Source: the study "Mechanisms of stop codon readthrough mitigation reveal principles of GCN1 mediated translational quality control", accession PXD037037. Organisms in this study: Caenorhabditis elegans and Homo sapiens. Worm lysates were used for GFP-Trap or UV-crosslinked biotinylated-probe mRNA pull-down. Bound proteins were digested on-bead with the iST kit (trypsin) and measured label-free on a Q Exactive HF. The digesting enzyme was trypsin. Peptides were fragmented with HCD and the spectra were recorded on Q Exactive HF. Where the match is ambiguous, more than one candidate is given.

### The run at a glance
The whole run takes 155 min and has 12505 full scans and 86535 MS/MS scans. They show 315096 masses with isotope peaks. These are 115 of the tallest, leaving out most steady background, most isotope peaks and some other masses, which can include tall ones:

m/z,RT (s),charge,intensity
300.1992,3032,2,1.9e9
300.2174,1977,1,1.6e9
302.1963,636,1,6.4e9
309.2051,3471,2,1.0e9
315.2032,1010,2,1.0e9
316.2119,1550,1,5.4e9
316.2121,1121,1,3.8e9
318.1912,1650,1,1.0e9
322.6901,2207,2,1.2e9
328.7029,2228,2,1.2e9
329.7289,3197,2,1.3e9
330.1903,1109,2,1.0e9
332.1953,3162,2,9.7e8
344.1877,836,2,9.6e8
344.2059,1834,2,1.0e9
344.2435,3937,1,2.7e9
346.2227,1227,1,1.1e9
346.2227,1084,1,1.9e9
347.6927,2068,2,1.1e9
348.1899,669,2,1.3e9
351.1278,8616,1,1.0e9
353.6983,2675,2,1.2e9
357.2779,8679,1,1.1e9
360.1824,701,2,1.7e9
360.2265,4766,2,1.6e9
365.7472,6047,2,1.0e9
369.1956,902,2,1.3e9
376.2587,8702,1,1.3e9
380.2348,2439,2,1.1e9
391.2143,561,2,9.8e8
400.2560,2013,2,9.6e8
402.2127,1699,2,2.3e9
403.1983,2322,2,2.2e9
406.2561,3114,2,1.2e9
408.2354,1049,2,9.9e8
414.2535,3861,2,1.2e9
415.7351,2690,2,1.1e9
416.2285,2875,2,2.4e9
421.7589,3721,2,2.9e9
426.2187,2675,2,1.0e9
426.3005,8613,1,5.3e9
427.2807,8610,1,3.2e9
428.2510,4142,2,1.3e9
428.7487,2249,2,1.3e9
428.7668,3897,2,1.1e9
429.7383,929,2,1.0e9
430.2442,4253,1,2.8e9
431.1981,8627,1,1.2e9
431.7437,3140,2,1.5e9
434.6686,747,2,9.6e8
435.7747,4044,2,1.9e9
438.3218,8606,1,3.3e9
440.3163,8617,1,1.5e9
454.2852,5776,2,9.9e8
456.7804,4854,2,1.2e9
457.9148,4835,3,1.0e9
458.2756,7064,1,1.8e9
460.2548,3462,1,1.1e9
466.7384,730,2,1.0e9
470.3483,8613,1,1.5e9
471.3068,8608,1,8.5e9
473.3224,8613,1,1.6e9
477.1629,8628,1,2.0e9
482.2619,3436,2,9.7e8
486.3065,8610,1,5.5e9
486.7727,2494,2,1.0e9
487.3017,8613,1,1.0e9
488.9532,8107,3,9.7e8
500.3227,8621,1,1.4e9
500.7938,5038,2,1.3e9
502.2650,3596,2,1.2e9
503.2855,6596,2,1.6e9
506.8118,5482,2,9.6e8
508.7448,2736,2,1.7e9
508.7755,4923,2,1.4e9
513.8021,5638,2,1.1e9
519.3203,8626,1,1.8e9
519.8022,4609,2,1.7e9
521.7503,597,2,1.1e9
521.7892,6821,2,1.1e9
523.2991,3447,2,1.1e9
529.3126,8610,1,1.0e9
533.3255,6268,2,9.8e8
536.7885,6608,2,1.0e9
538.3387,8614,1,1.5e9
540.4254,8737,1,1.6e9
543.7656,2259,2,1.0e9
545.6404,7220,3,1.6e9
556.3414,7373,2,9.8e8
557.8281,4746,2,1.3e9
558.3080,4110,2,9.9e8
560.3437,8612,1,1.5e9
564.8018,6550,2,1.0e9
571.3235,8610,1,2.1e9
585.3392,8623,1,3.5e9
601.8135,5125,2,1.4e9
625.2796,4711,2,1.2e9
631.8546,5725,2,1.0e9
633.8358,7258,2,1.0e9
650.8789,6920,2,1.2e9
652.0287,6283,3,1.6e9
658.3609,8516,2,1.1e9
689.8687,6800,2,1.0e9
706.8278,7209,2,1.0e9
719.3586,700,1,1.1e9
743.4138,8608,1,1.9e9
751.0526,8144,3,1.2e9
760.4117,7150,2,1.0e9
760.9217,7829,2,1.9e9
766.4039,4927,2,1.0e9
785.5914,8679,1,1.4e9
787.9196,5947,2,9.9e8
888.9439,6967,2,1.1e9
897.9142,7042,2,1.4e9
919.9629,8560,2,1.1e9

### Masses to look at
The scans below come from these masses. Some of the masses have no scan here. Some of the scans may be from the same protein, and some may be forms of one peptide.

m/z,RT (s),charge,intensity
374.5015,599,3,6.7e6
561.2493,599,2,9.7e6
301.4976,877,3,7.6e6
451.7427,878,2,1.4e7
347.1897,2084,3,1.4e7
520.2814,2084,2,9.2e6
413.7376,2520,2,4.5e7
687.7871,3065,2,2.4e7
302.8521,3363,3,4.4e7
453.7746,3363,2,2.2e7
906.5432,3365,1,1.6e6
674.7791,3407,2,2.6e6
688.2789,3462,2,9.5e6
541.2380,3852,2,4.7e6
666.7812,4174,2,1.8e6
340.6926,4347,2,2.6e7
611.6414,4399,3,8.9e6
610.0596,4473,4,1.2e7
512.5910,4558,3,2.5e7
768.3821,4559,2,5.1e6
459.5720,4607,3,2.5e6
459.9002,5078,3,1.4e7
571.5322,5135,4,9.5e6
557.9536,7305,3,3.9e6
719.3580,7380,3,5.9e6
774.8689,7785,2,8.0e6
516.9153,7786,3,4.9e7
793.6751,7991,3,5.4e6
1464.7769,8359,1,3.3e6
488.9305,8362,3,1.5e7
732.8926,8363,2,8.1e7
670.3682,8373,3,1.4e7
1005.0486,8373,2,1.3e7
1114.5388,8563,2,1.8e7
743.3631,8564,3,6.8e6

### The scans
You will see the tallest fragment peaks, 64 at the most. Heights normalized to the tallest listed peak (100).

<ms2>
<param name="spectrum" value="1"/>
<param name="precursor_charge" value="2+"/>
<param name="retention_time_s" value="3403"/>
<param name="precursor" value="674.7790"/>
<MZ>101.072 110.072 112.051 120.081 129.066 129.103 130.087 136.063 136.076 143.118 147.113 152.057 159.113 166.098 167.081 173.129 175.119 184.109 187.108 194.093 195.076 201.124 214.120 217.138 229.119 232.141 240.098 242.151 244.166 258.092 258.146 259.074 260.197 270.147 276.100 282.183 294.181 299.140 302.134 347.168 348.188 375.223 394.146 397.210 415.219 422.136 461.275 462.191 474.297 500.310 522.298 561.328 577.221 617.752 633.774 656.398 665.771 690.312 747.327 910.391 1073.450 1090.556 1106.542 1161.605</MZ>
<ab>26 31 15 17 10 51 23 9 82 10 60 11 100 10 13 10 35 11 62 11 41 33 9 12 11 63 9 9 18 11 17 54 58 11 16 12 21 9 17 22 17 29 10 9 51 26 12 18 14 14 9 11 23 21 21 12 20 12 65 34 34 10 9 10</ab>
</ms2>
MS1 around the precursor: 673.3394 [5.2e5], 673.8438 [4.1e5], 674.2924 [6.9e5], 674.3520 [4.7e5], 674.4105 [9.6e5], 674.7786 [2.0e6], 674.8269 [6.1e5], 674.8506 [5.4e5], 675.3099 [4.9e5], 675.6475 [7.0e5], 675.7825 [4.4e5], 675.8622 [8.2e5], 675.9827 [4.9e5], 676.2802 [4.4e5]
Assignments: 101.072 a1 | 136.076 Y immonium | 175.119 y1 | 232.141 y2 | 258.092 b2-H2O | 259.074 b2-NH3 | 276.100 b2 | 347.168 y3 | 422.136 b3-NH3 | 462.191 y4 | 577.221 y5 | 665.771 parent-H2O 2+ | 690.312 y6 | 747.327 y7 | 910.391 y8 | 1073.450 y9
Peptide candidates:
#1 QM(+15.99)YYGIDDDGR	99%
From: Asparagine synthetase [glutamine-hydrolyzing] (asns-2, Q21463)

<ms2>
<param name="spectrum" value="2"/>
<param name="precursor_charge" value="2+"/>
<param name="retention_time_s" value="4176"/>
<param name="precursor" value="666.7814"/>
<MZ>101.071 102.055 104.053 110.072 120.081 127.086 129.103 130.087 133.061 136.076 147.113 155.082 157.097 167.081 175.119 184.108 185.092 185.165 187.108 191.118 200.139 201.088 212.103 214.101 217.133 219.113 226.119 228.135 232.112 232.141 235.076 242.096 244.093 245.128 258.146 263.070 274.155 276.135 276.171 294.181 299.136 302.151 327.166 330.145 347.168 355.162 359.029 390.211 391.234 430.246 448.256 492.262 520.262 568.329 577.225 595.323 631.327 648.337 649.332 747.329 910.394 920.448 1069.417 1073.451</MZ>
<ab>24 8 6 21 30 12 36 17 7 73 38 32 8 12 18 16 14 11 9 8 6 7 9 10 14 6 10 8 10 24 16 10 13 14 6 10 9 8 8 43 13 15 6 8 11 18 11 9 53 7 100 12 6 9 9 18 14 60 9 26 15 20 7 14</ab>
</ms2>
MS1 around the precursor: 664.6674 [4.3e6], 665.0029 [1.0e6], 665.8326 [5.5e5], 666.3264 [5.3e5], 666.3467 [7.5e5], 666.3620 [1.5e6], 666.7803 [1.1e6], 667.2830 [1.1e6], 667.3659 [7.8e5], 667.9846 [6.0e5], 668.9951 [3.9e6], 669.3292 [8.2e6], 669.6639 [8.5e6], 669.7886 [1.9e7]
Relative to scan 1, the neutral mass is about 16.00 Da lighter. Recurring here: scan 1's y1, y2, y3, y5, y7, y8 and y9.
Assignments: 101.071 a1 | 104.053 M immonium | 136.076 Y immonium | 175.119 y1 | 232.112 a2 | 232.141 y2 | 242.096 b2-H2O | 330.145 y3-NH3 | 347.168 y3 | 577.225 y5 | 747.329 y7 | 910.394 y8 | 1073.451 y9
Peptide candidates:
#1 QMYYGIDDDGR	99%
From: Asparagine synthetase [glutamine-hydrolyzing] (asns-2, Q21463)

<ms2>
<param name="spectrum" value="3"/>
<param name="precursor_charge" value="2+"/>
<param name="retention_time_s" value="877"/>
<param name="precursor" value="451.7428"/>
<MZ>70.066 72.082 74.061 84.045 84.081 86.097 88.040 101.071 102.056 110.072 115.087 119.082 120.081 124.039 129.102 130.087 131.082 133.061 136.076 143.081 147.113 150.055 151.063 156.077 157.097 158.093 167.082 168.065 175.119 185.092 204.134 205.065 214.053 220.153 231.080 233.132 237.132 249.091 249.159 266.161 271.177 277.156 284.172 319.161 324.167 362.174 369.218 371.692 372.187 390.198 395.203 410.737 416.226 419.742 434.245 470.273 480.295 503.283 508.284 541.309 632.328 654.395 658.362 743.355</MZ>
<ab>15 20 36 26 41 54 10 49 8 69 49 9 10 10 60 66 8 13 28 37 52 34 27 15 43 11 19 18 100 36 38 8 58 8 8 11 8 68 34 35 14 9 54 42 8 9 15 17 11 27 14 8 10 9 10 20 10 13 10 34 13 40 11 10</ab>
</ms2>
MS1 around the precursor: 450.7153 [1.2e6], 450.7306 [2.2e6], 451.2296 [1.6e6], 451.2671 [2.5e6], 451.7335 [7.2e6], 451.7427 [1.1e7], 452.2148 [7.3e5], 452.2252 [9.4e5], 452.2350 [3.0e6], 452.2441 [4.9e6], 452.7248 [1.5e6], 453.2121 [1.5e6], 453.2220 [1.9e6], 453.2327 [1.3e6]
Assignments: 72.082 V immonium | 74.061 a1 | 84.081 K-NH3 immonium | 86.097 L/I immonium | 110.072 H immonium | 129.102 y1-H2O | 130.087 y1-NH3 | 147.113 y1 | 185.092 b2-CH4SO | 231.080 b2-H2O | 249.091 b2 | 266.161 y2-H2O | 284.172 y2 | 324.167 internal-SVH | 362.174 b3 | 395.203 internal-ASVH | 419.742 parent-CH4SO 2+ | 470.273 y4 | 541.309 y5 | 654.395 y6
Peptide candidates:
#1 TM(+15.99)IASVHK	99%
From: Asparagine synthetase [glutamine-hydrolyzing] (asns-2, Q21463)

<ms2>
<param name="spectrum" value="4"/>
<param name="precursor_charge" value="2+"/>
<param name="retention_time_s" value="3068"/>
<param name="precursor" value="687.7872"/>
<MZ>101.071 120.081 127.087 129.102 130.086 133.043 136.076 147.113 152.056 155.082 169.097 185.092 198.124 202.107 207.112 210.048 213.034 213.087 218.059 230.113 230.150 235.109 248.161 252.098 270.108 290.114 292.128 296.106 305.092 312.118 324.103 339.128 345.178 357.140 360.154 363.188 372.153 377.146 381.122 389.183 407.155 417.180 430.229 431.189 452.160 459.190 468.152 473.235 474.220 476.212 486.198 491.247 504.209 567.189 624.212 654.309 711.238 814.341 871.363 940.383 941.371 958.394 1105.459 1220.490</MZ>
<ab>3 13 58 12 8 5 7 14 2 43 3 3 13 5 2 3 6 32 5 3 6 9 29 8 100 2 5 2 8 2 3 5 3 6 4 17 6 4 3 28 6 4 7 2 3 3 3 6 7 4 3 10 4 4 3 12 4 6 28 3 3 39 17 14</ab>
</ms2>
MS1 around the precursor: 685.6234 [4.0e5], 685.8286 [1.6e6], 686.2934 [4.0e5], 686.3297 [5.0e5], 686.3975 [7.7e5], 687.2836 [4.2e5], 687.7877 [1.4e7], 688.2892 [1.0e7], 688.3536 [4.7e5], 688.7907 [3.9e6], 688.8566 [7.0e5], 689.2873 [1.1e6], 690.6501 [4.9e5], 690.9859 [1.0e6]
Assignments: 101.071 Q immonium | 120.081 F immonium | 127.087 a2 | 129.102 y1-H2O | 130.086 y1-NH3 | 133.043 C(cam) immonium | 136.076 Y immonium | 147.113 y1 | 155.082 b2 | 185.092 internal-PD-CO | 207.112 internal-FS-CO | 213.087 internal-PD | 218.059 internal-GC(+57.02) | 230.150 y2-H2O | 235.109 internal-FS | 248.161 y2 | 252.098 b3-H2O | 270.108 b3 | 292.128 internal-YQ | 296.106 internal-C(+57.02)Y-CO | 305.092 internal-SGC(+57.02) | 324.103 internal-C(+57.02)Y | 345.178 y3-H2O | 360.154 internal-PDF | 363.188 y3 | 381.122 internal-GC(+57.02)Y | 389.183 a4 | 407.155 internal-YQD | 417.180 b4 | 452.160 internal-C(+57.02)YQ | 468.152 internal-SGC(+57.02)Y | 473.235 y4-H2O | 474.220 y4-NH3 | 476.212 a5 | 486.198 b5-H2O | 491.247 y4 | 504.209 b5 | 567.189 internal-C(+57.02)YQD | 654.309 y5 | 814.341 y6 | 871.363 y7 | 940.383 y8-H2O | 941.371 y8-NH3 | 958.394 y8 | 1105.459 y9 | 1220.490 y10
Peptide candidates:
#1 GPDFSGC(+57.02)YQDTK	99%
From: Asparagine synthetase [glutamine-hydrolyzing] (asns-2, Q21463)

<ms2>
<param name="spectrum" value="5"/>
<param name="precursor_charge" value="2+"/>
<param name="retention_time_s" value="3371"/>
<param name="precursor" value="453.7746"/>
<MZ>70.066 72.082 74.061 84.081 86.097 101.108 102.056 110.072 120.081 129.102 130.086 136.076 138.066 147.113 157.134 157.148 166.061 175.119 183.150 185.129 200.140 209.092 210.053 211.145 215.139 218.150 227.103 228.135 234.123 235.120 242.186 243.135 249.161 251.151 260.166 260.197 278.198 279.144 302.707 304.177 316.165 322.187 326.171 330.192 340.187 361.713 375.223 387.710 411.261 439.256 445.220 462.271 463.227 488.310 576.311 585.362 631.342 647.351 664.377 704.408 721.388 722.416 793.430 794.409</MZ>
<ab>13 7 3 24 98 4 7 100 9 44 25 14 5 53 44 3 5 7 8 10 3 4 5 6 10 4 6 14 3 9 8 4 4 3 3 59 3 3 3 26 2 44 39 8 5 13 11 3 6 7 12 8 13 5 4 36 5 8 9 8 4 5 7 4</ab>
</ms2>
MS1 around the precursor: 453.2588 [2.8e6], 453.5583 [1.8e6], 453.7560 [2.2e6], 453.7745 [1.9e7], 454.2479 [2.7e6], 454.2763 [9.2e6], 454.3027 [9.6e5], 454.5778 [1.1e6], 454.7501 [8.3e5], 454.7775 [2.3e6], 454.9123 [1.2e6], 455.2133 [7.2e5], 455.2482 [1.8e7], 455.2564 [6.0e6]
Assignments: 70.066 P immonium | 84.081 K-NH3 immonium | 86.097 L/I immonium | 101.108 K immonium | 110.072 H immonium | 129.102 y1-H2O | 130.086 y1-NH3 | 147.113 y1 | 157.134 a2 | 183.150 internal-PL-CO | 185.129 b2 | 211.145 internal-PL | 235.120 internal-HP | 242.186 y2-H2O | 251.151 internal-IH | 260.197 y2 | 304.177 b3-H2O | 322.187 b3 | 326.171 internal-PLD | 361.713 y6 2+ | 375.223 y3 | 439.256 internal-PLDL | 463.227 internal-HPLD | 488.310 y4 | 585.362 y5 | 647.351 b6 | 704.408 y6-H2O | 722.416 y6
Peptide candidates:
#1 AIHPLDLK	99%
From: Asparagine synthetase [glutamine-hydrolyzing] (asns-2, Q21463)

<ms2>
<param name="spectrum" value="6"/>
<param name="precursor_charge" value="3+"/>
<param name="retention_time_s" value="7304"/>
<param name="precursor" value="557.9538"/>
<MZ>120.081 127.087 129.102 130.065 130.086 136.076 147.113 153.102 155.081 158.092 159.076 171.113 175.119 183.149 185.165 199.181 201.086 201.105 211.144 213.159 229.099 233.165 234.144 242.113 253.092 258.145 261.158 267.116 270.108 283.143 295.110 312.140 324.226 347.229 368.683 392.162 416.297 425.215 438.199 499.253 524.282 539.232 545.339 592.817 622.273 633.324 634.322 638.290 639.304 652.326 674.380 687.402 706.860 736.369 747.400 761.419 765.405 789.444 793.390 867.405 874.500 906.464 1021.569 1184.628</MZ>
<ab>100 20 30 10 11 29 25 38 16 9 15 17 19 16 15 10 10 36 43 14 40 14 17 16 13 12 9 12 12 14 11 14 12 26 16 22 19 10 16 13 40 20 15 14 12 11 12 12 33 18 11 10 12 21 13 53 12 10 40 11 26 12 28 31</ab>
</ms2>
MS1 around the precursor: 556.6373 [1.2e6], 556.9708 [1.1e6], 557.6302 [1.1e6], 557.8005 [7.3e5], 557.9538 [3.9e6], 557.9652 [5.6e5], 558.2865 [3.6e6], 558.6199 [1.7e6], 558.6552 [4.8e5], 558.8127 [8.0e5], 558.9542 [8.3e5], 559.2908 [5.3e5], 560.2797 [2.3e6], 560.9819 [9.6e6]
Assignments: 120.081 F immonium | 129.102 y1-H2O | 130.086 y1-NH3 | 136.076 Y immonium | 147.113 y1 | 159.076 b2 | 242.113 b3-H2O | 392.162 internal-PMY | 416.297 y3 | 539.232 internal-PMYF | 545.339 y4 | 592.817 y9 2+ | 674.380 y5 | 706.860 y11 2+ | 761.419 y6 | 874.500 y7 | 1021.569 y8 | 1184.628 y9
Peptide candidates:
#1 ASTPMYFLSEEIRK	99%
From: Asparagine synthetase [glutamine-hydrolyzing] (asns-2, Q21463)
Another precursor seems to contribute: TPPGGELIIGPDVSYR (3+, m/z 557.63): 175.119 y1 | 425.215 y3 | 524.282 y4 | 639.304 y5 | 652.326 b7 | 906.464 y8

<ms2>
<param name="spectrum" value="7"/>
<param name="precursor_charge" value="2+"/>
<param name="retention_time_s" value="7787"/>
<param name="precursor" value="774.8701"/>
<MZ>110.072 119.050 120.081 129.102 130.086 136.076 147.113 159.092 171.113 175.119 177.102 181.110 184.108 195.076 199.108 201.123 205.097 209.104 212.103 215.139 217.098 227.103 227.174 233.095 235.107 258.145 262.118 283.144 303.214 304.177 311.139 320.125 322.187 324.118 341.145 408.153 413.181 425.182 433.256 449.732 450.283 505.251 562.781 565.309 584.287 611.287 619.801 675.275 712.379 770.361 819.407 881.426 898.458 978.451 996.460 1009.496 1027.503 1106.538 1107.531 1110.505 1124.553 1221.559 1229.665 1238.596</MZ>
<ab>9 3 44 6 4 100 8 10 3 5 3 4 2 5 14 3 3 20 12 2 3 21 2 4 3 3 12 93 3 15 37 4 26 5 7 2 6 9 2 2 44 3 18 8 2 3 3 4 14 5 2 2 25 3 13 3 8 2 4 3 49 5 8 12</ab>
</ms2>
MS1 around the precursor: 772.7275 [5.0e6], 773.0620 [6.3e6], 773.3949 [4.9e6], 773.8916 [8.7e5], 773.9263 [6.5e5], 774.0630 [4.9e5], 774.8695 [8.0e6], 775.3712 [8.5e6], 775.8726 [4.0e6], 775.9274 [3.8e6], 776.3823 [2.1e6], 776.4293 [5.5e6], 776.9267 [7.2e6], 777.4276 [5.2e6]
Assignments: 120.081 F immonium | 129.102 y1-H2O | 130.086 y1-NH3 | 136.076 Y immonium | 147.113 y1 | 159.092 W immonium | 184.108 internal-NP-CO | 199.108 internal-PE-CO | 212.103 internal-NP | 227.103 internal-PE | 262.118 internal-FN | 283.144 a2 | 303.214 y2 | 304.177 internal-FR | 311.139 b2 | 341.145 internal-NPE | 408.153 b3-NH3 | 413.181 internal-PEW | 425.182 b3 | 433.256 y3-NH3 | 449.732 y6 2+ | 450.283 y3 | 505.251 y7-H2O 2+ | 562.781 y8 2+ | 565.309 y4 | 611.287 y9-NH3 2+ | 619.801 y9 2+ | 675.275 internal-PEWFD | 712.379 y5 | 881.426 y6-NH3 | 898.458 y6 | 1009.496 y7-H2O | 1027.503 y7 | 1106.538 y8-H2O | 1107.531 y8-NH3 | 1124.553 y8 | 1221.559 y9-NH3 | 1238.596 y9
Peptide candidates:
#1 YFNPEWFDFRK	99%
From: Asparagine synthetase [glutamine-hydrolyzing] (asns-2, Q21463)

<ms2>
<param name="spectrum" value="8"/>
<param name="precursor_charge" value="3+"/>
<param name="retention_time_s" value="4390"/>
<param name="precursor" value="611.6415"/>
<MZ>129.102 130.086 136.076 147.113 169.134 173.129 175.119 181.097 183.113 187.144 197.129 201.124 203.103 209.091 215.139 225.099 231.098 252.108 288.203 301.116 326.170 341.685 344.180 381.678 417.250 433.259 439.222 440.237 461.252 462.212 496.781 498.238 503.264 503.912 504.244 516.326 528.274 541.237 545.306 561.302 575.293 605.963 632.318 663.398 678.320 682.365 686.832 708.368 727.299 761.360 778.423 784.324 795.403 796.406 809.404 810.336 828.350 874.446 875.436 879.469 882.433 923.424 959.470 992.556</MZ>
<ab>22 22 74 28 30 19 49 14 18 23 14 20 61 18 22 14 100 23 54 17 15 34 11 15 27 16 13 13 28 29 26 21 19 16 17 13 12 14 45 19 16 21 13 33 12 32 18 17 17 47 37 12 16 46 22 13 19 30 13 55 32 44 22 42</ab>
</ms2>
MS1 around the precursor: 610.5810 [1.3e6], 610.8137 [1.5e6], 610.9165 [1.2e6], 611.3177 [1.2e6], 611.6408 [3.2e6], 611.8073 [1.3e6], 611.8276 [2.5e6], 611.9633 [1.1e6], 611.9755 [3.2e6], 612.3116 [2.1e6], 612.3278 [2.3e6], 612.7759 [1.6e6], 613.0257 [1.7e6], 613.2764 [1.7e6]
Assignments: 136.076 Y immonium | 175.119 y1 | 183.113 a2 | 288.203 y2 | 301.116 internal-NGE | 341.685 y5 2+ | 417.250 y3 | 433.259 a4 | 461.252 b4 | 503.912 y12 3+ | 504.244 y12 3+ 13C | 528.274 y4-NH3 | 545.306 y4 | 575.293 b5 | 605.963 parent-NH3 3+ | 632.318 b6 | 678.320 y11-NH3 2+ | 682.365 y5 | 686.832 y11 2+ | 761.360 b7 | 796.406 y6 | 874.446 b8 | 959.470 y7
Peptide candidates:
#1 (-17.03)-QVIHNGEIYNHQELR	99%
From: Asparagine synthetase [glutamine-hydrolyzing] (asns-2, Q21463)

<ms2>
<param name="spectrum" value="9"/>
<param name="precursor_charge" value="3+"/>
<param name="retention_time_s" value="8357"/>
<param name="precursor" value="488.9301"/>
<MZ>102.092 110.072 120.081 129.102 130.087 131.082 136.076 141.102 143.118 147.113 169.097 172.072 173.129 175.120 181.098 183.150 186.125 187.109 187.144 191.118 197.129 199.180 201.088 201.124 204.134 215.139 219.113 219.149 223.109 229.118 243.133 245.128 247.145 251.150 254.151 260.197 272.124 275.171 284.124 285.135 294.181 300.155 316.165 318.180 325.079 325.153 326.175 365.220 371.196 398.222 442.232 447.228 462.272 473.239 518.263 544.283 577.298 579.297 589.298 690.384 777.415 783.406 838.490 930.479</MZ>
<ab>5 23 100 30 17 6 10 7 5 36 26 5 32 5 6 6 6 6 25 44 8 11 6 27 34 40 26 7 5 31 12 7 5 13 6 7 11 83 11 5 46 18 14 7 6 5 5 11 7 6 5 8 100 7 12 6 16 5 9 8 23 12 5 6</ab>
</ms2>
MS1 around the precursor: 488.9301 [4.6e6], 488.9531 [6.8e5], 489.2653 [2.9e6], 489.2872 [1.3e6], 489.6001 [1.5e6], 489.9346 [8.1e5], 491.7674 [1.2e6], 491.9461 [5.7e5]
Assignments: 120.081 F immonium | 129.102 y1-H2O | 130.087 y1-NH3 | 141.102 internal-PA-CO | 147.113 y1 | 169.097 internal-PA | 173.129 internal-SL-CO | 187.109 internal-VS | 191.118 a2 | 201.088 internal-EA | 201.124 internal-SL | 219.113 b2 | 219.149 internal-FV-CO | 229.118 internal-VE | 247.145 internal-FV | 272.124 internal-EAA | 284.124 internal-DPA | 294.181 y2 | 300.155 internal-VEA | 316.165 internal-PAF | 318.180 b3 | 365.220 y3 | 371.196 internal-VEAA | 447.228 b4 | 462.272 y4 | 518.263 b5 | 577.298 y5 | 589.298 b6 | 690.384 y6 | 777.415 y7
Peptide candidates:
#1 AFVEAAVSLDPAFK	99%
From: Asparagine synthetase [glutamine-hydrolyzing] (asns-2, Q21463)

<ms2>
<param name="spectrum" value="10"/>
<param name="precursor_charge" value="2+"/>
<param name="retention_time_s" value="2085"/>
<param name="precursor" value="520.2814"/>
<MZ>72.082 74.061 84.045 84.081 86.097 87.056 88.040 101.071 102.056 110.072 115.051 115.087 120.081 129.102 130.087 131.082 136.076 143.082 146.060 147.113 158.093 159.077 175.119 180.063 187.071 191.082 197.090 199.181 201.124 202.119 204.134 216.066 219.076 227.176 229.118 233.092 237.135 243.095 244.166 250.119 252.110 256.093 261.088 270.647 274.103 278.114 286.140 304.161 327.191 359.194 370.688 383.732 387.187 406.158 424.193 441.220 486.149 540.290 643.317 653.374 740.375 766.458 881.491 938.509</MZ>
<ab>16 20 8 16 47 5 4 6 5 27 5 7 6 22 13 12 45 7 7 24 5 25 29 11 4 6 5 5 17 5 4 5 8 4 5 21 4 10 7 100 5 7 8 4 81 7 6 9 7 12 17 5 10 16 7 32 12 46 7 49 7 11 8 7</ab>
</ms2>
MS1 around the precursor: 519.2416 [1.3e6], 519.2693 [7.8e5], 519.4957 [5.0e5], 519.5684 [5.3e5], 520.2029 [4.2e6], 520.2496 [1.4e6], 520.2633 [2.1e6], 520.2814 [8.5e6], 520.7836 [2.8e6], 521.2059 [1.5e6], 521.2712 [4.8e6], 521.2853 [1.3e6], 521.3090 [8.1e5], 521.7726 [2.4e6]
Assignments: 72.082 V immonium | 74.061 a1 | 84.045 E-H2O immonium | 86.097 L/I immonium | 88.040 D immonium | 102.056 E immonium | 110.072 H immonium | 131.082 a2 | 158.093 y1-NH3 | 159.077 b2 | 175.119 y1 | 199.181 internal-IL-CO | 201.124 internal-DI-CO | 227.176 internal-IL | 229.118 internal-DI | 237.135 internal-VH | 256.093 b3-H2O | 270.647 y4 2+ | 274.103 b3 | 286.140 internal-GDI | 304.161 y2 | 327.191 y5 2+ | 359.194 a4 | 383.732 y6 2+ | 387.187 b4 | 424.193 y3-NH3 | 441.220 y3 | 540.290 y4 | 653.374 y5 | 766.458 y6 | 881.491 y7 | 938.509 y8
Peptide candidates:
#1 TGDILVHER	99%
From: Asparagine synthetase [glutamine-hydrolyzing] (asns-2, Q21463)

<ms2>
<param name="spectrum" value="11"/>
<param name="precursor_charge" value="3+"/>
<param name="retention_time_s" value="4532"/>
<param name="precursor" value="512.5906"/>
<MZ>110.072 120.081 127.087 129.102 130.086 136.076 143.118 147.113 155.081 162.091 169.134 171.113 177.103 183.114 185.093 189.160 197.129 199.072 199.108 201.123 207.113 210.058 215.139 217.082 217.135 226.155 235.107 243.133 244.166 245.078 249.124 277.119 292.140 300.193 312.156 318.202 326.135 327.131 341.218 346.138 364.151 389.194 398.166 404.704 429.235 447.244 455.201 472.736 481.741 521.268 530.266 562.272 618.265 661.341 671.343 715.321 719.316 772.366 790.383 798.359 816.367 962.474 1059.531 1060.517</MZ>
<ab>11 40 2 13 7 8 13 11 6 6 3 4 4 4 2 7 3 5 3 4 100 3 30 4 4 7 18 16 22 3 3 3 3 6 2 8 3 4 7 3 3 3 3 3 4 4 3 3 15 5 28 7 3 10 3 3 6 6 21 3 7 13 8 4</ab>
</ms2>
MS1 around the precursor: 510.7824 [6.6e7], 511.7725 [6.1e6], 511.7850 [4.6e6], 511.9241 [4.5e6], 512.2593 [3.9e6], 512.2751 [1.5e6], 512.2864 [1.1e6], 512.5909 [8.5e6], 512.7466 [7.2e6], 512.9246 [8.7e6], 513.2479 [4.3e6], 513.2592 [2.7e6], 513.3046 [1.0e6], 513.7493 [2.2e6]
Assignments: 110.072 H immonium | 120.081 F immonium | 127.087 internal-PG-CO | 129.102 y1-H2O | 130.086 y1-NH3 | 136.076 Y immonium | 147.113 y1 | 155.081 internal-PG | 171.113 internal-TP-CO | 199.072 internal-ES-H2O | 199.108 internal-TP | 207.113 internal-SF-CO | 215.139 a2 | 217.082 internal-ES | 226.155 y2-H2O | 235.107 internal-SF | 243.133 b2 | 244.166 y2 | 292.140 internal-PGH | 312.156 b3-H2O | 346.138 internal-ESF-H2O | 364.151 internal-ESF | 389.194 internal-PPGH | 404.704 y6 2+ | 455.201 internal-PGHY | 472.736 y8-H2O 2+ | 481.741 y8 2+ | 521.268 y9-H2O 2+ | 530.266 y9 2+ | 618.265 internal-PGHYY | 671.343 b6 | 715.321 internal-PPGHYY | 719.316 internal-PGHYYT | 790.383 y6-H2O | 962.474 y8 | 1059.531 y9
Peptide candidates:
#1 IESFPPGHYYTPK	99%
From: Asparagine synthetase [glutamine-hydrolyzing] (asns-2, Q21463)

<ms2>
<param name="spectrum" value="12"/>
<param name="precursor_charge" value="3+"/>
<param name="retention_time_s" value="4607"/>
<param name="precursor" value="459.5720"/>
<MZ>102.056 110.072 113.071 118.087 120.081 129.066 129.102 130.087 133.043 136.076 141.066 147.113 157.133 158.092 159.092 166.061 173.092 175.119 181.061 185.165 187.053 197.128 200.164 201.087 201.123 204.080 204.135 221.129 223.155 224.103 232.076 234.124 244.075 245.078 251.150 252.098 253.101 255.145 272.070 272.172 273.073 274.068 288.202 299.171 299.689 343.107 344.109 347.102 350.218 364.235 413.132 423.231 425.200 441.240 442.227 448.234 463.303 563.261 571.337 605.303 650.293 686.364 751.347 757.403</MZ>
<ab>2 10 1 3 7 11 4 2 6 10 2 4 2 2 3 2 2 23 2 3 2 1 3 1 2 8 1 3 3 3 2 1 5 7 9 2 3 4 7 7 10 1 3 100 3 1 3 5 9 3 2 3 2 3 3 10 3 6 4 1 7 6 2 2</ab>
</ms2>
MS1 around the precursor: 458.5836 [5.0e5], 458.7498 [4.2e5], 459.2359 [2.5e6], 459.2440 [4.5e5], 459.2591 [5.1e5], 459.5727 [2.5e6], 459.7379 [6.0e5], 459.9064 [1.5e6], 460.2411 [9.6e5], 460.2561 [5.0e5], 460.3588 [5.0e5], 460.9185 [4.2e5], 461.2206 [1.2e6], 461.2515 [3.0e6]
Assignments: 110.072 H immonium | 133.043 C(cam) immonium | 136.076 Y immonium | 158.092 y1-NH3 | 175.119 y1 | 185.165 a2 | 288.202 y2 | 350.218 b3 | 364.235 internal-LHL | 448.234 y3 | 463.303 b4 | 563.261 y4 | 650.293 y5 | 751.347 y6
Peptide candidates:
#1 VLHLYTSDC(+57.02)LR	99%
From: Asparagine synthetase [glutamine-hydrolyzing] (asns-2, Q21463)

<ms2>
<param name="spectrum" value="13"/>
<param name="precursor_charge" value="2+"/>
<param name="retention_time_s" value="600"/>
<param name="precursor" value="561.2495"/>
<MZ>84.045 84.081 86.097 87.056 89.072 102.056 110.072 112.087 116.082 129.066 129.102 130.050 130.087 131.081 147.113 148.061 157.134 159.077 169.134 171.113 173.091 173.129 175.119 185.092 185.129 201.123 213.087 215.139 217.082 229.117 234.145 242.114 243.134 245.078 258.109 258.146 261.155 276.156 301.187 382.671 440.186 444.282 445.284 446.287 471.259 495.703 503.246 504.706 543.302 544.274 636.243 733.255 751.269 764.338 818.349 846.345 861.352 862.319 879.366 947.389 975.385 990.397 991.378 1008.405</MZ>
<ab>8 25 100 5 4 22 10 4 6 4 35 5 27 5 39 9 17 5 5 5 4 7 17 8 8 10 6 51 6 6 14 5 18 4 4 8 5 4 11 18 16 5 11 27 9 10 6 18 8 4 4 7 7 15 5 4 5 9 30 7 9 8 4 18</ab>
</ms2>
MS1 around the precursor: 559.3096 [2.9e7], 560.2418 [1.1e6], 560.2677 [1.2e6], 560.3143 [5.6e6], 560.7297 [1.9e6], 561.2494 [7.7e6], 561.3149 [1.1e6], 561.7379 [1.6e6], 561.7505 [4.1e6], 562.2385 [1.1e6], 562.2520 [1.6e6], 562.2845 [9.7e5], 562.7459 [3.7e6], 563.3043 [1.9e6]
Assignments: 84.045 E-H2O immonium | 84.081 K-NH3 immonium | 86.097 L/I immonium | 102.056 E immonium | 112.087 R-NH3 immonium | 129.102 y1-H2O | 130.087 y1-NH3 | 147.113 y1 | 215.139 a2 | 217.082 internal-ED-CO | 243.134 b2 | 245.078 internal-ED | 258.146 y2-H2O | 276.156 y2 | 382.671 y6 2+ | 440.186 y7 2+ | 495.703 y8-H2O 2+ | 504.706 y8 2+ | 764.338 y6 | 818.349 a7 | 846.345 b7 | 861.352 y7-H2O | 879.366 y7 | 947.389 a8 | 975.385 b8 | 990.397 y8-H2O | 991.378 y8-NH3 | 1008.405 y8
Peptide candidates:
#1 LEDGRN(+0.98)C(+57.02)EK	95%
From: Asparagine synthetase [glutamine-hydrolyzing] (asns-2, Q21463)

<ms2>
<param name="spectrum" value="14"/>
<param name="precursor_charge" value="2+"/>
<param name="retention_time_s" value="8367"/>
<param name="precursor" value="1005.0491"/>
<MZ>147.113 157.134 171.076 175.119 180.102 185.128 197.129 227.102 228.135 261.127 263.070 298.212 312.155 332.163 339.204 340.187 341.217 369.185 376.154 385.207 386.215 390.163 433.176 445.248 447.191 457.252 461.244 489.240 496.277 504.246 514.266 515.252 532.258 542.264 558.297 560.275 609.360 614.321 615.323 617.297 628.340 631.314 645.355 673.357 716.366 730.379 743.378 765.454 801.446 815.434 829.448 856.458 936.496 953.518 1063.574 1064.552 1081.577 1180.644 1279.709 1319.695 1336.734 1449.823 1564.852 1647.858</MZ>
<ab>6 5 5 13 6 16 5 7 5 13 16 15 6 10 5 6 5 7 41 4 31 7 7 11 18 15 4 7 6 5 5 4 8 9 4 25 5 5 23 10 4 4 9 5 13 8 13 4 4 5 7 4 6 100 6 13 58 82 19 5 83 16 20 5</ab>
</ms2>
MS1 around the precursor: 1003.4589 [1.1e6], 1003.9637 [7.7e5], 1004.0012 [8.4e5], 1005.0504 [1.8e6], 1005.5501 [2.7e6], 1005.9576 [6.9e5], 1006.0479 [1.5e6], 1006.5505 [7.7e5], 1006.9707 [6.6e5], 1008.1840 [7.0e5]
Assignments: 157.134 a2 | 175.119 y1 | 185.128 b2 | 228.135 internal-VQ | 261.127 internal-IM(+15.99) | 263.070 internal-M(+15.99)D | 298.212 b3 | 332.163 internal-AIM(+15.99) | 339.204 internal-QPL | 369.185 y3-NH3 | 376.154 internal-IM(+15.99)D | 385.207 internal-DLGV | 386.215 y3 | 433.176 internal-M(+15.99)DLG | 445.248 b4 | 447.191 internal-AIM(+15.99)D | 457.252 y4 | 489.240 internal-IM(+15.99)DL | 496.277 b5-CH4SO | 542.264 b5-H2O | 558.297 y5 | 560.275 b5 | 609.360 b6-CH4SO | 615.323 y6 | 673.357 b6 | 730.379 b7 | 743.378 y7 | 765.454 b8-CH4SO | 829.448 b8 | 856.458 y8 | 936.496 y9-NH3 | 953.518 y9 | 1063.574 y10-H2O | 1064.552 y10-NH3 | 1081.577 y10 | 1180.644 y11 | 1279.709 y12 | 1319.695 y13-NH3 | 1336.734 y13 | 1449.823 y14 | 1564.852 y15
Peptide candidates:
#1 LAIM(+15.99)DLGVVQPLQGTAPNR	99%
From: Asparagine synthetase [glutamine-hydrolyzing] (asns-2, Q21463)

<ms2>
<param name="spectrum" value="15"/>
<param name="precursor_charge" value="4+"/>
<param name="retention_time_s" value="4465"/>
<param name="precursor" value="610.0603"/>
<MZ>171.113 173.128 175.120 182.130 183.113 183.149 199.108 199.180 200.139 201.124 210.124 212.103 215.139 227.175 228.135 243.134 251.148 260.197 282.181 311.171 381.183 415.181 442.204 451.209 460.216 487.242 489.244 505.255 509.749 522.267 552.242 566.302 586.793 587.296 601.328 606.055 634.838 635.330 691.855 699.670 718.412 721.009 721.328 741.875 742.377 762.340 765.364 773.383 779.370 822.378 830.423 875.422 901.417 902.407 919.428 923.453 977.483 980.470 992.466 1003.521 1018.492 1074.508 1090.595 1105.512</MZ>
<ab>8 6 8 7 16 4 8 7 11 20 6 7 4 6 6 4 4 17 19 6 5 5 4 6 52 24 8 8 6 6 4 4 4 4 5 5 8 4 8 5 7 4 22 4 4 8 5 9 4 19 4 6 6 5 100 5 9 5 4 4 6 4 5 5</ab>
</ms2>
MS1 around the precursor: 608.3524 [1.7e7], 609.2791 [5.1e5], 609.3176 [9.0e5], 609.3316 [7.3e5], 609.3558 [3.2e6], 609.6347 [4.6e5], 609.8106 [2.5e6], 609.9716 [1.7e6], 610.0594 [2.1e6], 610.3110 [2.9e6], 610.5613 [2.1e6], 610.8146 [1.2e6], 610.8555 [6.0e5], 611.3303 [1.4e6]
Assignments: 200.139 a2 | 210.124 b2-H2O | 228.135 b2 | 260.197 y2 | 381.183 b7-H2O 2+ | 566.302 y9 2+ | 587.296 y5-H2O | 634.838 y10 2+ | 691.855 y11 2+ | 699.670 y17 3+ | 762.340 b7-NH3 | 773.383 y12 2+ | 779.370 b7 | 875.422 b8-NH3 | 980.470 y16 2+
Peptide candidates:
#1 QVIHN(+0.98)GEIYNHQELRDTELK	65%
From: Asparagine synthetase [glutamine-hydrolyzing] (asns-2, Q21463), if the peptide is right

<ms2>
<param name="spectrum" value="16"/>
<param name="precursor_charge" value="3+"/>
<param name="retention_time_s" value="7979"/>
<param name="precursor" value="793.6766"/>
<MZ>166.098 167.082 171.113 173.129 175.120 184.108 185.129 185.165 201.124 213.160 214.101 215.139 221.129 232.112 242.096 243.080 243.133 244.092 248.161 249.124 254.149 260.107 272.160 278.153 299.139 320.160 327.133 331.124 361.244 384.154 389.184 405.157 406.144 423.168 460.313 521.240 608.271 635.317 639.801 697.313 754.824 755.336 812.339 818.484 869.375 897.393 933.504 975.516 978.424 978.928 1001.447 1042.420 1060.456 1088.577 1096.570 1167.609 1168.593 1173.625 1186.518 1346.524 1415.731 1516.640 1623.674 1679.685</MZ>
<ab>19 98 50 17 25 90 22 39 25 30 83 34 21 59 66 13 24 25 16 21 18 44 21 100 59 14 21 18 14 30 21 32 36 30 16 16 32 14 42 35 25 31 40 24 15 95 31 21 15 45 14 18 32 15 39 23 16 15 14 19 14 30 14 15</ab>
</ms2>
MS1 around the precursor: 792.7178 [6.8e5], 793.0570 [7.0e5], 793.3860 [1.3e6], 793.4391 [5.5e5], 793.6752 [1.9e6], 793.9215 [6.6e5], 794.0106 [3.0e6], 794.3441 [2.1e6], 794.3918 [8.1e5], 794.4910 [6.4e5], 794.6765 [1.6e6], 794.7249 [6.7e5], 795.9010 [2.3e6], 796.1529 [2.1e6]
Assignments: 171.113 internal-GI | 232.112 a2 | 242.096 b2-H2O | 243.080 b2-NH3 | 244.092 internal-NE | 260.107 b2 | 278.153 y2 | 299.139 internal-YY-CO | 327.133 internal-YY | 331.124 internal-SNE | 384.154 internal-YYG | 389.184 y3-H2O | 405.157 b3-H2O | 406.144 b3-NH3 | 423.168 b3 | 521.240 y4 | 608.271 y5 | 639.801 y10 2+ | 697.313 y11 2+ | 754.824 y12 2+ | 755.336 y6 | 812.339 y13 2+ | 897.393 y15 2+ | 978.928 y16 2+ | 1042.420 b17-H2O 2+ | 1060.456 y17 2+ | 1623.674 y13
Peptide candidates:
#1 QMYYGIDDDGRYFFSNEMK	99%
From: Asparagine synthetase [glutamine-hydrolyzing] (asns-2, Q21463)

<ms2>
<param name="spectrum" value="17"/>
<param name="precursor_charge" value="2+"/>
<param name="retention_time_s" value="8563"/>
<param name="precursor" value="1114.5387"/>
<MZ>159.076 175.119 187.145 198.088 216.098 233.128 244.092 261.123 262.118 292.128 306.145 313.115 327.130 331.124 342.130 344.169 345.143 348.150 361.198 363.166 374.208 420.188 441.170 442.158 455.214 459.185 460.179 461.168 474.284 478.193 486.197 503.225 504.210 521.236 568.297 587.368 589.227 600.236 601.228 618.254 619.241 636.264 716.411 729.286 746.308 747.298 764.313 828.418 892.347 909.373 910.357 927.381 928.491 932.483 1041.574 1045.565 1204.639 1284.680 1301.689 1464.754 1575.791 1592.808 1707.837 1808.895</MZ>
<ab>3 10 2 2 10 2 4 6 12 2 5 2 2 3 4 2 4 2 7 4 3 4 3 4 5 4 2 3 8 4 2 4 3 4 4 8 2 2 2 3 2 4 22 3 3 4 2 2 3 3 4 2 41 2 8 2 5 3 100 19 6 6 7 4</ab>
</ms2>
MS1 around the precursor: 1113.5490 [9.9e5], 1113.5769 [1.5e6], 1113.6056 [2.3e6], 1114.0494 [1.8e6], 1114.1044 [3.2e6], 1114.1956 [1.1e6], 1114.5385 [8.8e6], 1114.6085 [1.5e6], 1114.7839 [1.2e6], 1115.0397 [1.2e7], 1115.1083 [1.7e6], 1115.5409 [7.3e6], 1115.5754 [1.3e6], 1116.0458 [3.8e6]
Assignments: 159.076 b2 | 175.119 y1 | 198.088 internal-NT-H2O | 216.098 internal-NT | 233.128 internal-YP-CO | 244.092 internal-DQ | 261.123 internal-YP | 262.118 internal-FN | 292.128 internal-QY | 306.145 b3 | 313.115 internal-NTD-H2O | 327.130 internal-TDQ-H2O | 331.124 internal-NTD | 342.130 internal-PDE | 344.169 y2-NH3 | 345.143 internal-TDQ | 361.198 y2 | 363.166 internal-FNT | 374.208 internal-PYL | 420.188 b4 | 455.214 internal-LPDE | 459.185 internal-NTDQ | 474.284 y3 | 478.193 internal-FNTD | 503.225 b5-H2O | 504.210 b5-NH3 | 521.236 b5 | 568.297 internal-PDEIL | 587.368 y4 | 618.254 b6-H2O | 619.241 b6-NH3 | 636.264 b6 | 716.411 y5 | 746.308 b7-H2O | 747.298 b7-NH3 | 909.373 b8-H2O | 910.357 b8-NH3 | 927.381 b8 | 928.491 y7 | 1041.574 y8 | 1204.639 y9 | 1301.689 y10 | 1464.754 y11 | 1575.791 y12-NH3 | 1592.808 y12 | 1707.837 y13 | 1808.895 y14
Peptide candidates:
#1 SAFNTDQYPYLPDEILWR	99%
From: Asparagine synthetase [glutamine-hydrolyzing] (asns-2, Q21463)

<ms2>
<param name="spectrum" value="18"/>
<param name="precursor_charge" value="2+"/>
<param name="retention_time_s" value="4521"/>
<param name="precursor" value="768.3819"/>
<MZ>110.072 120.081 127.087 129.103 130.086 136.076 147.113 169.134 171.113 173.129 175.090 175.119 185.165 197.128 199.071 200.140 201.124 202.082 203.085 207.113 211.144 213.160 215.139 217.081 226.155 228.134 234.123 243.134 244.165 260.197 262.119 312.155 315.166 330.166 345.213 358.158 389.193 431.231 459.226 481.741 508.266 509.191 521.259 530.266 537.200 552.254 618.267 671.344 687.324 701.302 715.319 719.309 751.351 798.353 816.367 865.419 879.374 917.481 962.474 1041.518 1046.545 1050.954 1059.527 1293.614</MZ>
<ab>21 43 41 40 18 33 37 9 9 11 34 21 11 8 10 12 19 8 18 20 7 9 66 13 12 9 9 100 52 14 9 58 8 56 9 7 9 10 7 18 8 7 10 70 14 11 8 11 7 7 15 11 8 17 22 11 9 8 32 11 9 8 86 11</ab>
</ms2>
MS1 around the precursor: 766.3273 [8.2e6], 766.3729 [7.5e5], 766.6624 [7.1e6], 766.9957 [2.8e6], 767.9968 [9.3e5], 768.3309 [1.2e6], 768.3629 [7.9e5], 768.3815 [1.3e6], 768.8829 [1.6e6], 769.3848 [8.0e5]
Same neutral mass as scan 11, at another charge and at about the same time. Shared peaks include that scan's b2, b6, y1, y2, y8, y8 2+, y9 and y9 2+.
Assignments: 110.072 H immonium | 120.081 F immonium | 129.103 y1-H2O | 130.086 y1-NH3 | 136.076 Y immonium | 147.113 y1 | 199.071 internal-ES-H2O | 215.139 a2 | 217.081 internal-ES | 226.155 y2-H2O | 243.134 b2 | 244.165 y2 | 312.155 b3-H2O | 330.166 b3 | 345.213 y3 | 389.193 internal-PPGH | 459.226 b4-H2O | 481.741 y8 2+ | 521.259 y9-H2O 2+ | 530.266 y9 2+ | 552.254 internal-PPGHY | 618.267 internal-PGHYY | 671.344 b6 | 715.319 internal-PPGHYY | 865.419 b8 | 962.474 y8 | 1041.518 y9-H2O | 1059.527 y9
Peptide candidates:
#1 IESFPPGHYYTPK	99%
From: Asparagine synthetase [glutamine-hydrolyzing] (asns-2, Q21463)

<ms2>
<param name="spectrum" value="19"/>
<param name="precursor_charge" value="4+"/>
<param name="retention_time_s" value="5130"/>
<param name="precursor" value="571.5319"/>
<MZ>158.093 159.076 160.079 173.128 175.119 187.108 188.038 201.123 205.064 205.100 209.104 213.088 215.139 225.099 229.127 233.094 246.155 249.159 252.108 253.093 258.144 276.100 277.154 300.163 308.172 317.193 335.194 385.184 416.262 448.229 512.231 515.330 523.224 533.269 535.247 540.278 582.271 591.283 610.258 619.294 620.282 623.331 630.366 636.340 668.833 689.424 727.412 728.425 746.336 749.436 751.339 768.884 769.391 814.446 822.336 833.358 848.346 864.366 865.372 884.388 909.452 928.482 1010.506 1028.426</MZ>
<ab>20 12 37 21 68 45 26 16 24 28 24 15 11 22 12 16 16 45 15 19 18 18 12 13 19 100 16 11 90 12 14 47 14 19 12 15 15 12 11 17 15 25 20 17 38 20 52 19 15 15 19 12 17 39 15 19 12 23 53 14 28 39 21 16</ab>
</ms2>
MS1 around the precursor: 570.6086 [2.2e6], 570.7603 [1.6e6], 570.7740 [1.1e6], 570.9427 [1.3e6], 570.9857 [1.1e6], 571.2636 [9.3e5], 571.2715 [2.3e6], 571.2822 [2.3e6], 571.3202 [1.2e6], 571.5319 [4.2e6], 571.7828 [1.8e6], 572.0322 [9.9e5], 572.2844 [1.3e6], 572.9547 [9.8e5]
Assignments: 158.093 y1-NH3 | 173.128 internal-SI-CO | 175.119 y1 | 201.123 internal-SI | 205.064 b2 | 213.088 internal-PD | 225.099 internal-HS | 229.127 y2-NH3 | 246.155 y2 | 252.108 internal-HN | 253.093 internal-DH | 258.144 internal-SIG | 276.100 b3 | 300.163 y3-NH3 | 308.172 internal-AVH | 317.193 y3 | 416.262 y4 | 448.229 b5-CH4SO | 512.231 b5 | 515.330 y5 | 533.269 y10 2+ | 582.271 y11-NH3 2+ | 630.366 y6 | 668.833 y13 2+ | 727.412 y7 | 746.336 b7 | 768.884 y15 2+ | 769.391 y15 2+ 13C | 814.446 y8 | 833.358 b8 | 884.388 b17 2+ | 928.482 y9
Peptide candidates:
#1 GM(+15.99)AVHSFSIGVDHNSPDVVAAR at M+1	99%
From: Asparagine synthetase [glutamine-hydrolyzing] (asns-2, Q21463)

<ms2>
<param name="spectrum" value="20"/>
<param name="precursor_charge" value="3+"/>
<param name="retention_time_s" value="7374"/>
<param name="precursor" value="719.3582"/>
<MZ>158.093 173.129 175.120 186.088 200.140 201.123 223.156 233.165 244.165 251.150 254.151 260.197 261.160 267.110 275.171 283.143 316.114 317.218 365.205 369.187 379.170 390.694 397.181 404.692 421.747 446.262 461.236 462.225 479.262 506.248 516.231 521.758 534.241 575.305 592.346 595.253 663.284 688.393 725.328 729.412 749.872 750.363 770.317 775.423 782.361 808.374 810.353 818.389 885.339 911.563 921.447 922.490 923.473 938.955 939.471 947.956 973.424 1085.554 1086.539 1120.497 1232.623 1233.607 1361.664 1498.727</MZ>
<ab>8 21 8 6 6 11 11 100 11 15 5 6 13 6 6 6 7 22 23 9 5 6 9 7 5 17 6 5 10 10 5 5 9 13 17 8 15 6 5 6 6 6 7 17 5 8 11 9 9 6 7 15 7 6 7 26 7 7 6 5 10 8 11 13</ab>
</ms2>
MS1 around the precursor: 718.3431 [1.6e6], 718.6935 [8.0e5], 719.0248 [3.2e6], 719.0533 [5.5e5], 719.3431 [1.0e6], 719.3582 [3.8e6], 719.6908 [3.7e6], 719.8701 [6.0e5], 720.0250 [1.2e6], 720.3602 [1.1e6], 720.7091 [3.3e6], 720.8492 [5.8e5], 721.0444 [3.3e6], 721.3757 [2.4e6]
Assignments: 173.129 internal-SI-CO | 201.123 internal-SI | 233.165 a2 | 260.197 y2 | 261.160 b2 | 267.110 internal-HE | 316.114 internal-EEG | 317.218 y3 | 397.181 internal-GTTH | 446.262 y4 | 462.225 b8 2+ | 575.305 y5 | 688.393 y6 | 725.328 b12-H2O 2+ | 749.872 y12 2+ | 775.423 y7 | 818.389 y13 2+ | 922.490 y8 | 938.955 y16-H2O 2+ | 947.956 y16 2+ | 1085.554 y9 | 1232.623 y10 | 1361.664 y11 | 1498.727 y12
Peptide candidates:
#1 FIGTTHHEFYFSIEEGIK at M+1	99%
From: Asparagine synthetase [glutamine-hydrolyzing] (asns-2, Q21463)

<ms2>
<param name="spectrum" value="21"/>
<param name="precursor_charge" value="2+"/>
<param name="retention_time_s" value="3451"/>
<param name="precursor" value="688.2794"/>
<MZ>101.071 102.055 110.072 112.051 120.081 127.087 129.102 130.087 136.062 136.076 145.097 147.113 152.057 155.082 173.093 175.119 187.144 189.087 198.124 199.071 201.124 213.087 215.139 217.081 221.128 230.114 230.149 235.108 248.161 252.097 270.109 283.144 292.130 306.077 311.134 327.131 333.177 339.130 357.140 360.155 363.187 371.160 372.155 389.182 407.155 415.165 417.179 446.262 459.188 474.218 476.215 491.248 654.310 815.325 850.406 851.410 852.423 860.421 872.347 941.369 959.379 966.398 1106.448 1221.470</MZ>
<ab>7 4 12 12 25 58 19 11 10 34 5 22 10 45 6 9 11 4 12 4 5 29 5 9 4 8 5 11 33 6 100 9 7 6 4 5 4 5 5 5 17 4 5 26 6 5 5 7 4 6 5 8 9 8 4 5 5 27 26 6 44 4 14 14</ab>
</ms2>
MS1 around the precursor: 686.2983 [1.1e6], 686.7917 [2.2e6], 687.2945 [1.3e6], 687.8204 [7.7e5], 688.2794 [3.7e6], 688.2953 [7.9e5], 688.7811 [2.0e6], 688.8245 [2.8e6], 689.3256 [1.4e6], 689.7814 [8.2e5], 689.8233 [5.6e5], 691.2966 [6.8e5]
Against scan 4, the neutral mass is about 0.98 Da heavier. Shared peaks include that scan's b2, b3, b4, y1, y2 and y3. Shifted by that mass: that scan's y6 to 815.325, y7 to 872.347, y8 to 959.379, y9 to 1106.448, y10 to 1221.470.
Assignments: 120.081 F immonium | 127.087 a2 | 129.102 y1-H2O | 130.087 y1-NH3 | 136.076 Y immonium | 147.113 y1 | 155.082 b2 | 189.087 internal-DT-CO | 199.071 internal-DT-H2O | 213.087 internal-PD | 217.081 internal-DT | 230.149 y2-H2O | 235.108 internal-FS | 248.161 y2 | 252.097 b3-H2O | 270.109 b3 | 292.130 internal-FSG | 360.155 internal-PDF | 363.187 y3 | 389.182 a4 | 407.155 internal-DFSG | 417.179 b4 | 474.218 y4-H2O | 815.325 y6 | 872.347 y7 | 941.369 y8-H2O | 959.379 y8 | 1106.448 y9 | 1221.470 y10
Peptide candidates:
#1 GPDFSGC(+57.02)YQ(+0.98)DTK	55%
From: Asparagine synthetase [glutamine-hydrolyzing] (asns-2, Q21463), if the peptide is right

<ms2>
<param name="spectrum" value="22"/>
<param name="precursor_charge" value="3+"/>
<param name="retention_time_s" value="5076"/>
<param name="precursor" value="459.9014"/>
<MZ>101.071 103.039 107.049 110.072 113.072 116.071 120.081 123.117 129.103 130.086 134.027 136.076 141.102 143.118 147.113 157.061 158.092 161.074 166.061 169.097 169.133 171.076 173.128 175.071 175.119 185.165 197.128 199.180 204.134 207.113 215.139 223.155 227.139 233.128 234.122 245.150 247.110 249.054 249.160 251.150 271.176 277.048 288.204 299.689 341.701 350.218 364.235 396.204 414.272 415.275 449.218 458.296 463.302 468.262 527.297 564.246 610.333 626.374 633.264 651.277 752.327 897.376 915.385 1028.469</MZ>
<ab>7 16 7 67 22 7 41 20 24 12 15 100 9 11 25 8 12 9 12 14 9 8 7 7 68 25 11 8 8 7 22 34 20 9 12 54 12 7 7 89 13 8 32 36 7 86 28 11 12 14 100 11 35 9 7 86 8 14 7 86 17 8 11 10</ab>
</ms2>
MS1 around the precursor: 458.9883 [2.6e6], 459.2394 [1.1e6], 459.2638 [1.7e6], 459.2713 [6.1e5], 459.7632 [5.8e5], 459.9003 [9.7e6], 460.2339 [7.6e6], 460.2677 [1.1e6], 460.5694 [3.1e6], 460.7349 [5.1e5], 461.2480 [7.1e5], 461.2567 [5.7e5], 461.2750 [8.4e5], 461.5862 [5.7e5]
Assignments: none
Peptide candidates: unknown

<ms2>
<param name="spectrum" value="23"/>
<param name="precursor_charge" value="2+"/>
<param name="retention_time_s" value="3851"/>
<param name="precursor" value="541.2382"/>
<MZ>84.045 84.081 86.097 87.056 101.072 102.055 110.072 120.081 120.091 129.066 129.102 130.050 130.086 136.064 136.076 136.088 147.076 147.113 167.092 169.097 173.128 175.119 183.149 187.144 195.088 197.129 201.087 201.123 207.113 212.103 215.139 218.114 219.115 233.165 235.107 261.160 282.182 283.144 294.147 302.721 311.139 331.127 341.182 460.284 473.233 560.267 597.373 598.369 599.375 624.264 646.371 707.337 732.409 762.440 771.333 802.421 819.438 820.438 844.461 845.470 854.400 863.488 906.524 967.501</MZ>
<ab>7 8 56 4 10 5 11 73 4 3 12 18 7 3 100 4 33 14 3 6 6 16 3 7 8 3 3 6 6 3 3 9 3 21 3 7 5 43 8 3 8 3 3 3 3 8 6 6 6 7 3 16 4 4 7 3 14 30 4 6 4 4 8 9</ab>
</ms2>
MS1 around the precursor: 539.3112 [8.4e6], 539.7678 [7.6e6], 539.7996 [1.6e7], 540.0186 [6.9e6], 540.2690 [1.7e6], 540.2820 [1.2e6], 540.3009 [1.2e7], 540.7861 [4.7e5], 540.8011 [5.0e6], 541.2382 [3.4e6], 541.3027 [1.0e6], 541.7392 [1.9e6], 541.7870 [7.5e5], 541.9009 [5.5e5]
Assignments: 84.045 E-H2O immonium | 84.081 K-NH3 immonium | 87.056 N immonium | 102.055 E immonium | 120.081 F immonium | 129.102 y1-H2O | 130.086 y1-NH3 | 136.076 Y immonium | 147.113 y1 | 283.144 a2 | 294.147 y2 | 311.139 b2 | 331.127 internal-SNE | 473.233 y4-CH4SO | 560.267 y5-CH4SO | 624.264 y5 | 707.337 y6-CH4SO | 771.333 y6 | 854.400 y7-CH4SO
Peptide candidates:
#1 YFFSNEM(+15.99)K	55%
From: Asparagine synthetase [glutamine-hydrolyzing] (asns-2, Q21463), if the peptide is right

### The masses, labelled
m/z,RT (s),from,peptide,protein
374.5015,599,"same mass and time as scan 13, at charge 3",LEDGRN(+0.98)C(+57.02)EK,asns-2
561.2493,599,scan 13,LEDGRN(+0.98)C(+57.02)EK,asns-2
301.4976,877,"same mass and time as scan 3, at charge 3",TM(+15.99)IASVHK,asns-2
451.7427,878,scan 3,TM(+15.99)IASVHK,asns-2
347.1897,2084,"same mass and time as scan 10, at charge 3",TGDILVHER,asns-2
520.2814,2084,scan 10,TGDILVHER,asns-2
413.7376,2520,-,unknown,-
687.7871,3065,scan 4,GPDFSGC(+57.02)YQDTK,asns-2
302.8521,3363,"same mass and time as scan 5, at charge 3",AIHPLDLK,asns-2
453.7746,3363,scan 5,AIHPLDLK,asns-2
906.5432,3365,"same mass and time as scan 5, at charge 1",AIHPLDLK,asns-2
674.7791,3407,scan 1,QM(+15.99)YYGIDDDGR,asns-2
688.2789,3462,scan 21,GPDFSGC(+57.02)YQ(+0.98)DTK (uncertain),"asns-2, if the peptide is right"
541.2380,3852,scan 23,YFFSNEM(+15.99)K (uncertain),"asns-2, if the peptide is right"
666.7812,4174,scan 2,QMYYGIDDDGR,asns-2
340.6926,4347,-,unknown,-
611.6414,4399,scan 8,(-17.03)-QVIHNGEIYNHQELR,asns-2
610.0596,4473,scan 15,QVIHN(+0.98)GEIYNHQELRDTELK (uncertain),"asns-2, if the peptide is right"
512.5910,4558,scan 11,IESFPPGHYYTPK,asns-2
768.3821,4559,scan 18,IESFPPGHYYTPK,asns-2
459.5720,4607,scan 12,VLHLYTSDC(+57.02)LR,asns-2
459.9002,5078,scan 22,unknown,-
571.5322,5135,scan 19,GM(+15.99)AVHSFSIGVDHNSPDVVAAR at M+1,asns-2
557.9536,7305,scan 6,ASTPMYFLSEEIRK,asns-2
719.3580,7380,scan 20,FIGTTHHEFYFSIEEGIK at M+1,asns-2
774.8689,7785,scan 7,YFNPEWFDFRK,asns-2
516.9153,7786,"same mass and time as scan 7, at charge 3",YFNPEWFDFRK,asns-2
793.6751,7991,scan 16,QMYYGIDDDGRYFFSNEMK,asns-2
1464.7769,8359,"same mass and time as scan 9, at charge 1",AFVEAAVSLDPAFK,asns-2
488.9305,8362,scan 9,AFVEAAVSLDPAFK,asns-2
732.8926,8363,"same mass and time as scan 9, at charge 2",AFVEAAVSLDPAFK,asns-2
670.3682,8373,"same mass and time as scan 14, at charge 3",LAIM(+15.99)DLGVVQPLQGTAPNR,asns-2
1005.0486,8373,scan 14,LAIM(+15.99)DLGVVQPLQGTAPNR,asns-2
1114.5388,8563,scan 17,SAFNTDQYPYLPDEILWR,asns-2
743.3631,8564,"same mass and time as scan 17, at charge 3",SAFNTDQYPYLPDEILWR,asns-2

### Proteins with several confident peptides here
- Scans 1, 2, 3, 4, 5, 6, 7, 8, 9, 10, 11, 12, 13, 14, 16, 17, 18, 19 and 20: 17 peptides of Asparagine synthetase [glutamine-hydrolyzing] (asns-2, Q21463). These scans cover residues 34-88, 147-165, 176-188, 194-212, 217-224, 257-278, 283-300, 319-332, 371-381, 401-414, 419-427 and 432-449 of its 567 residues. Scans 15, 21 and 23 may belong here too.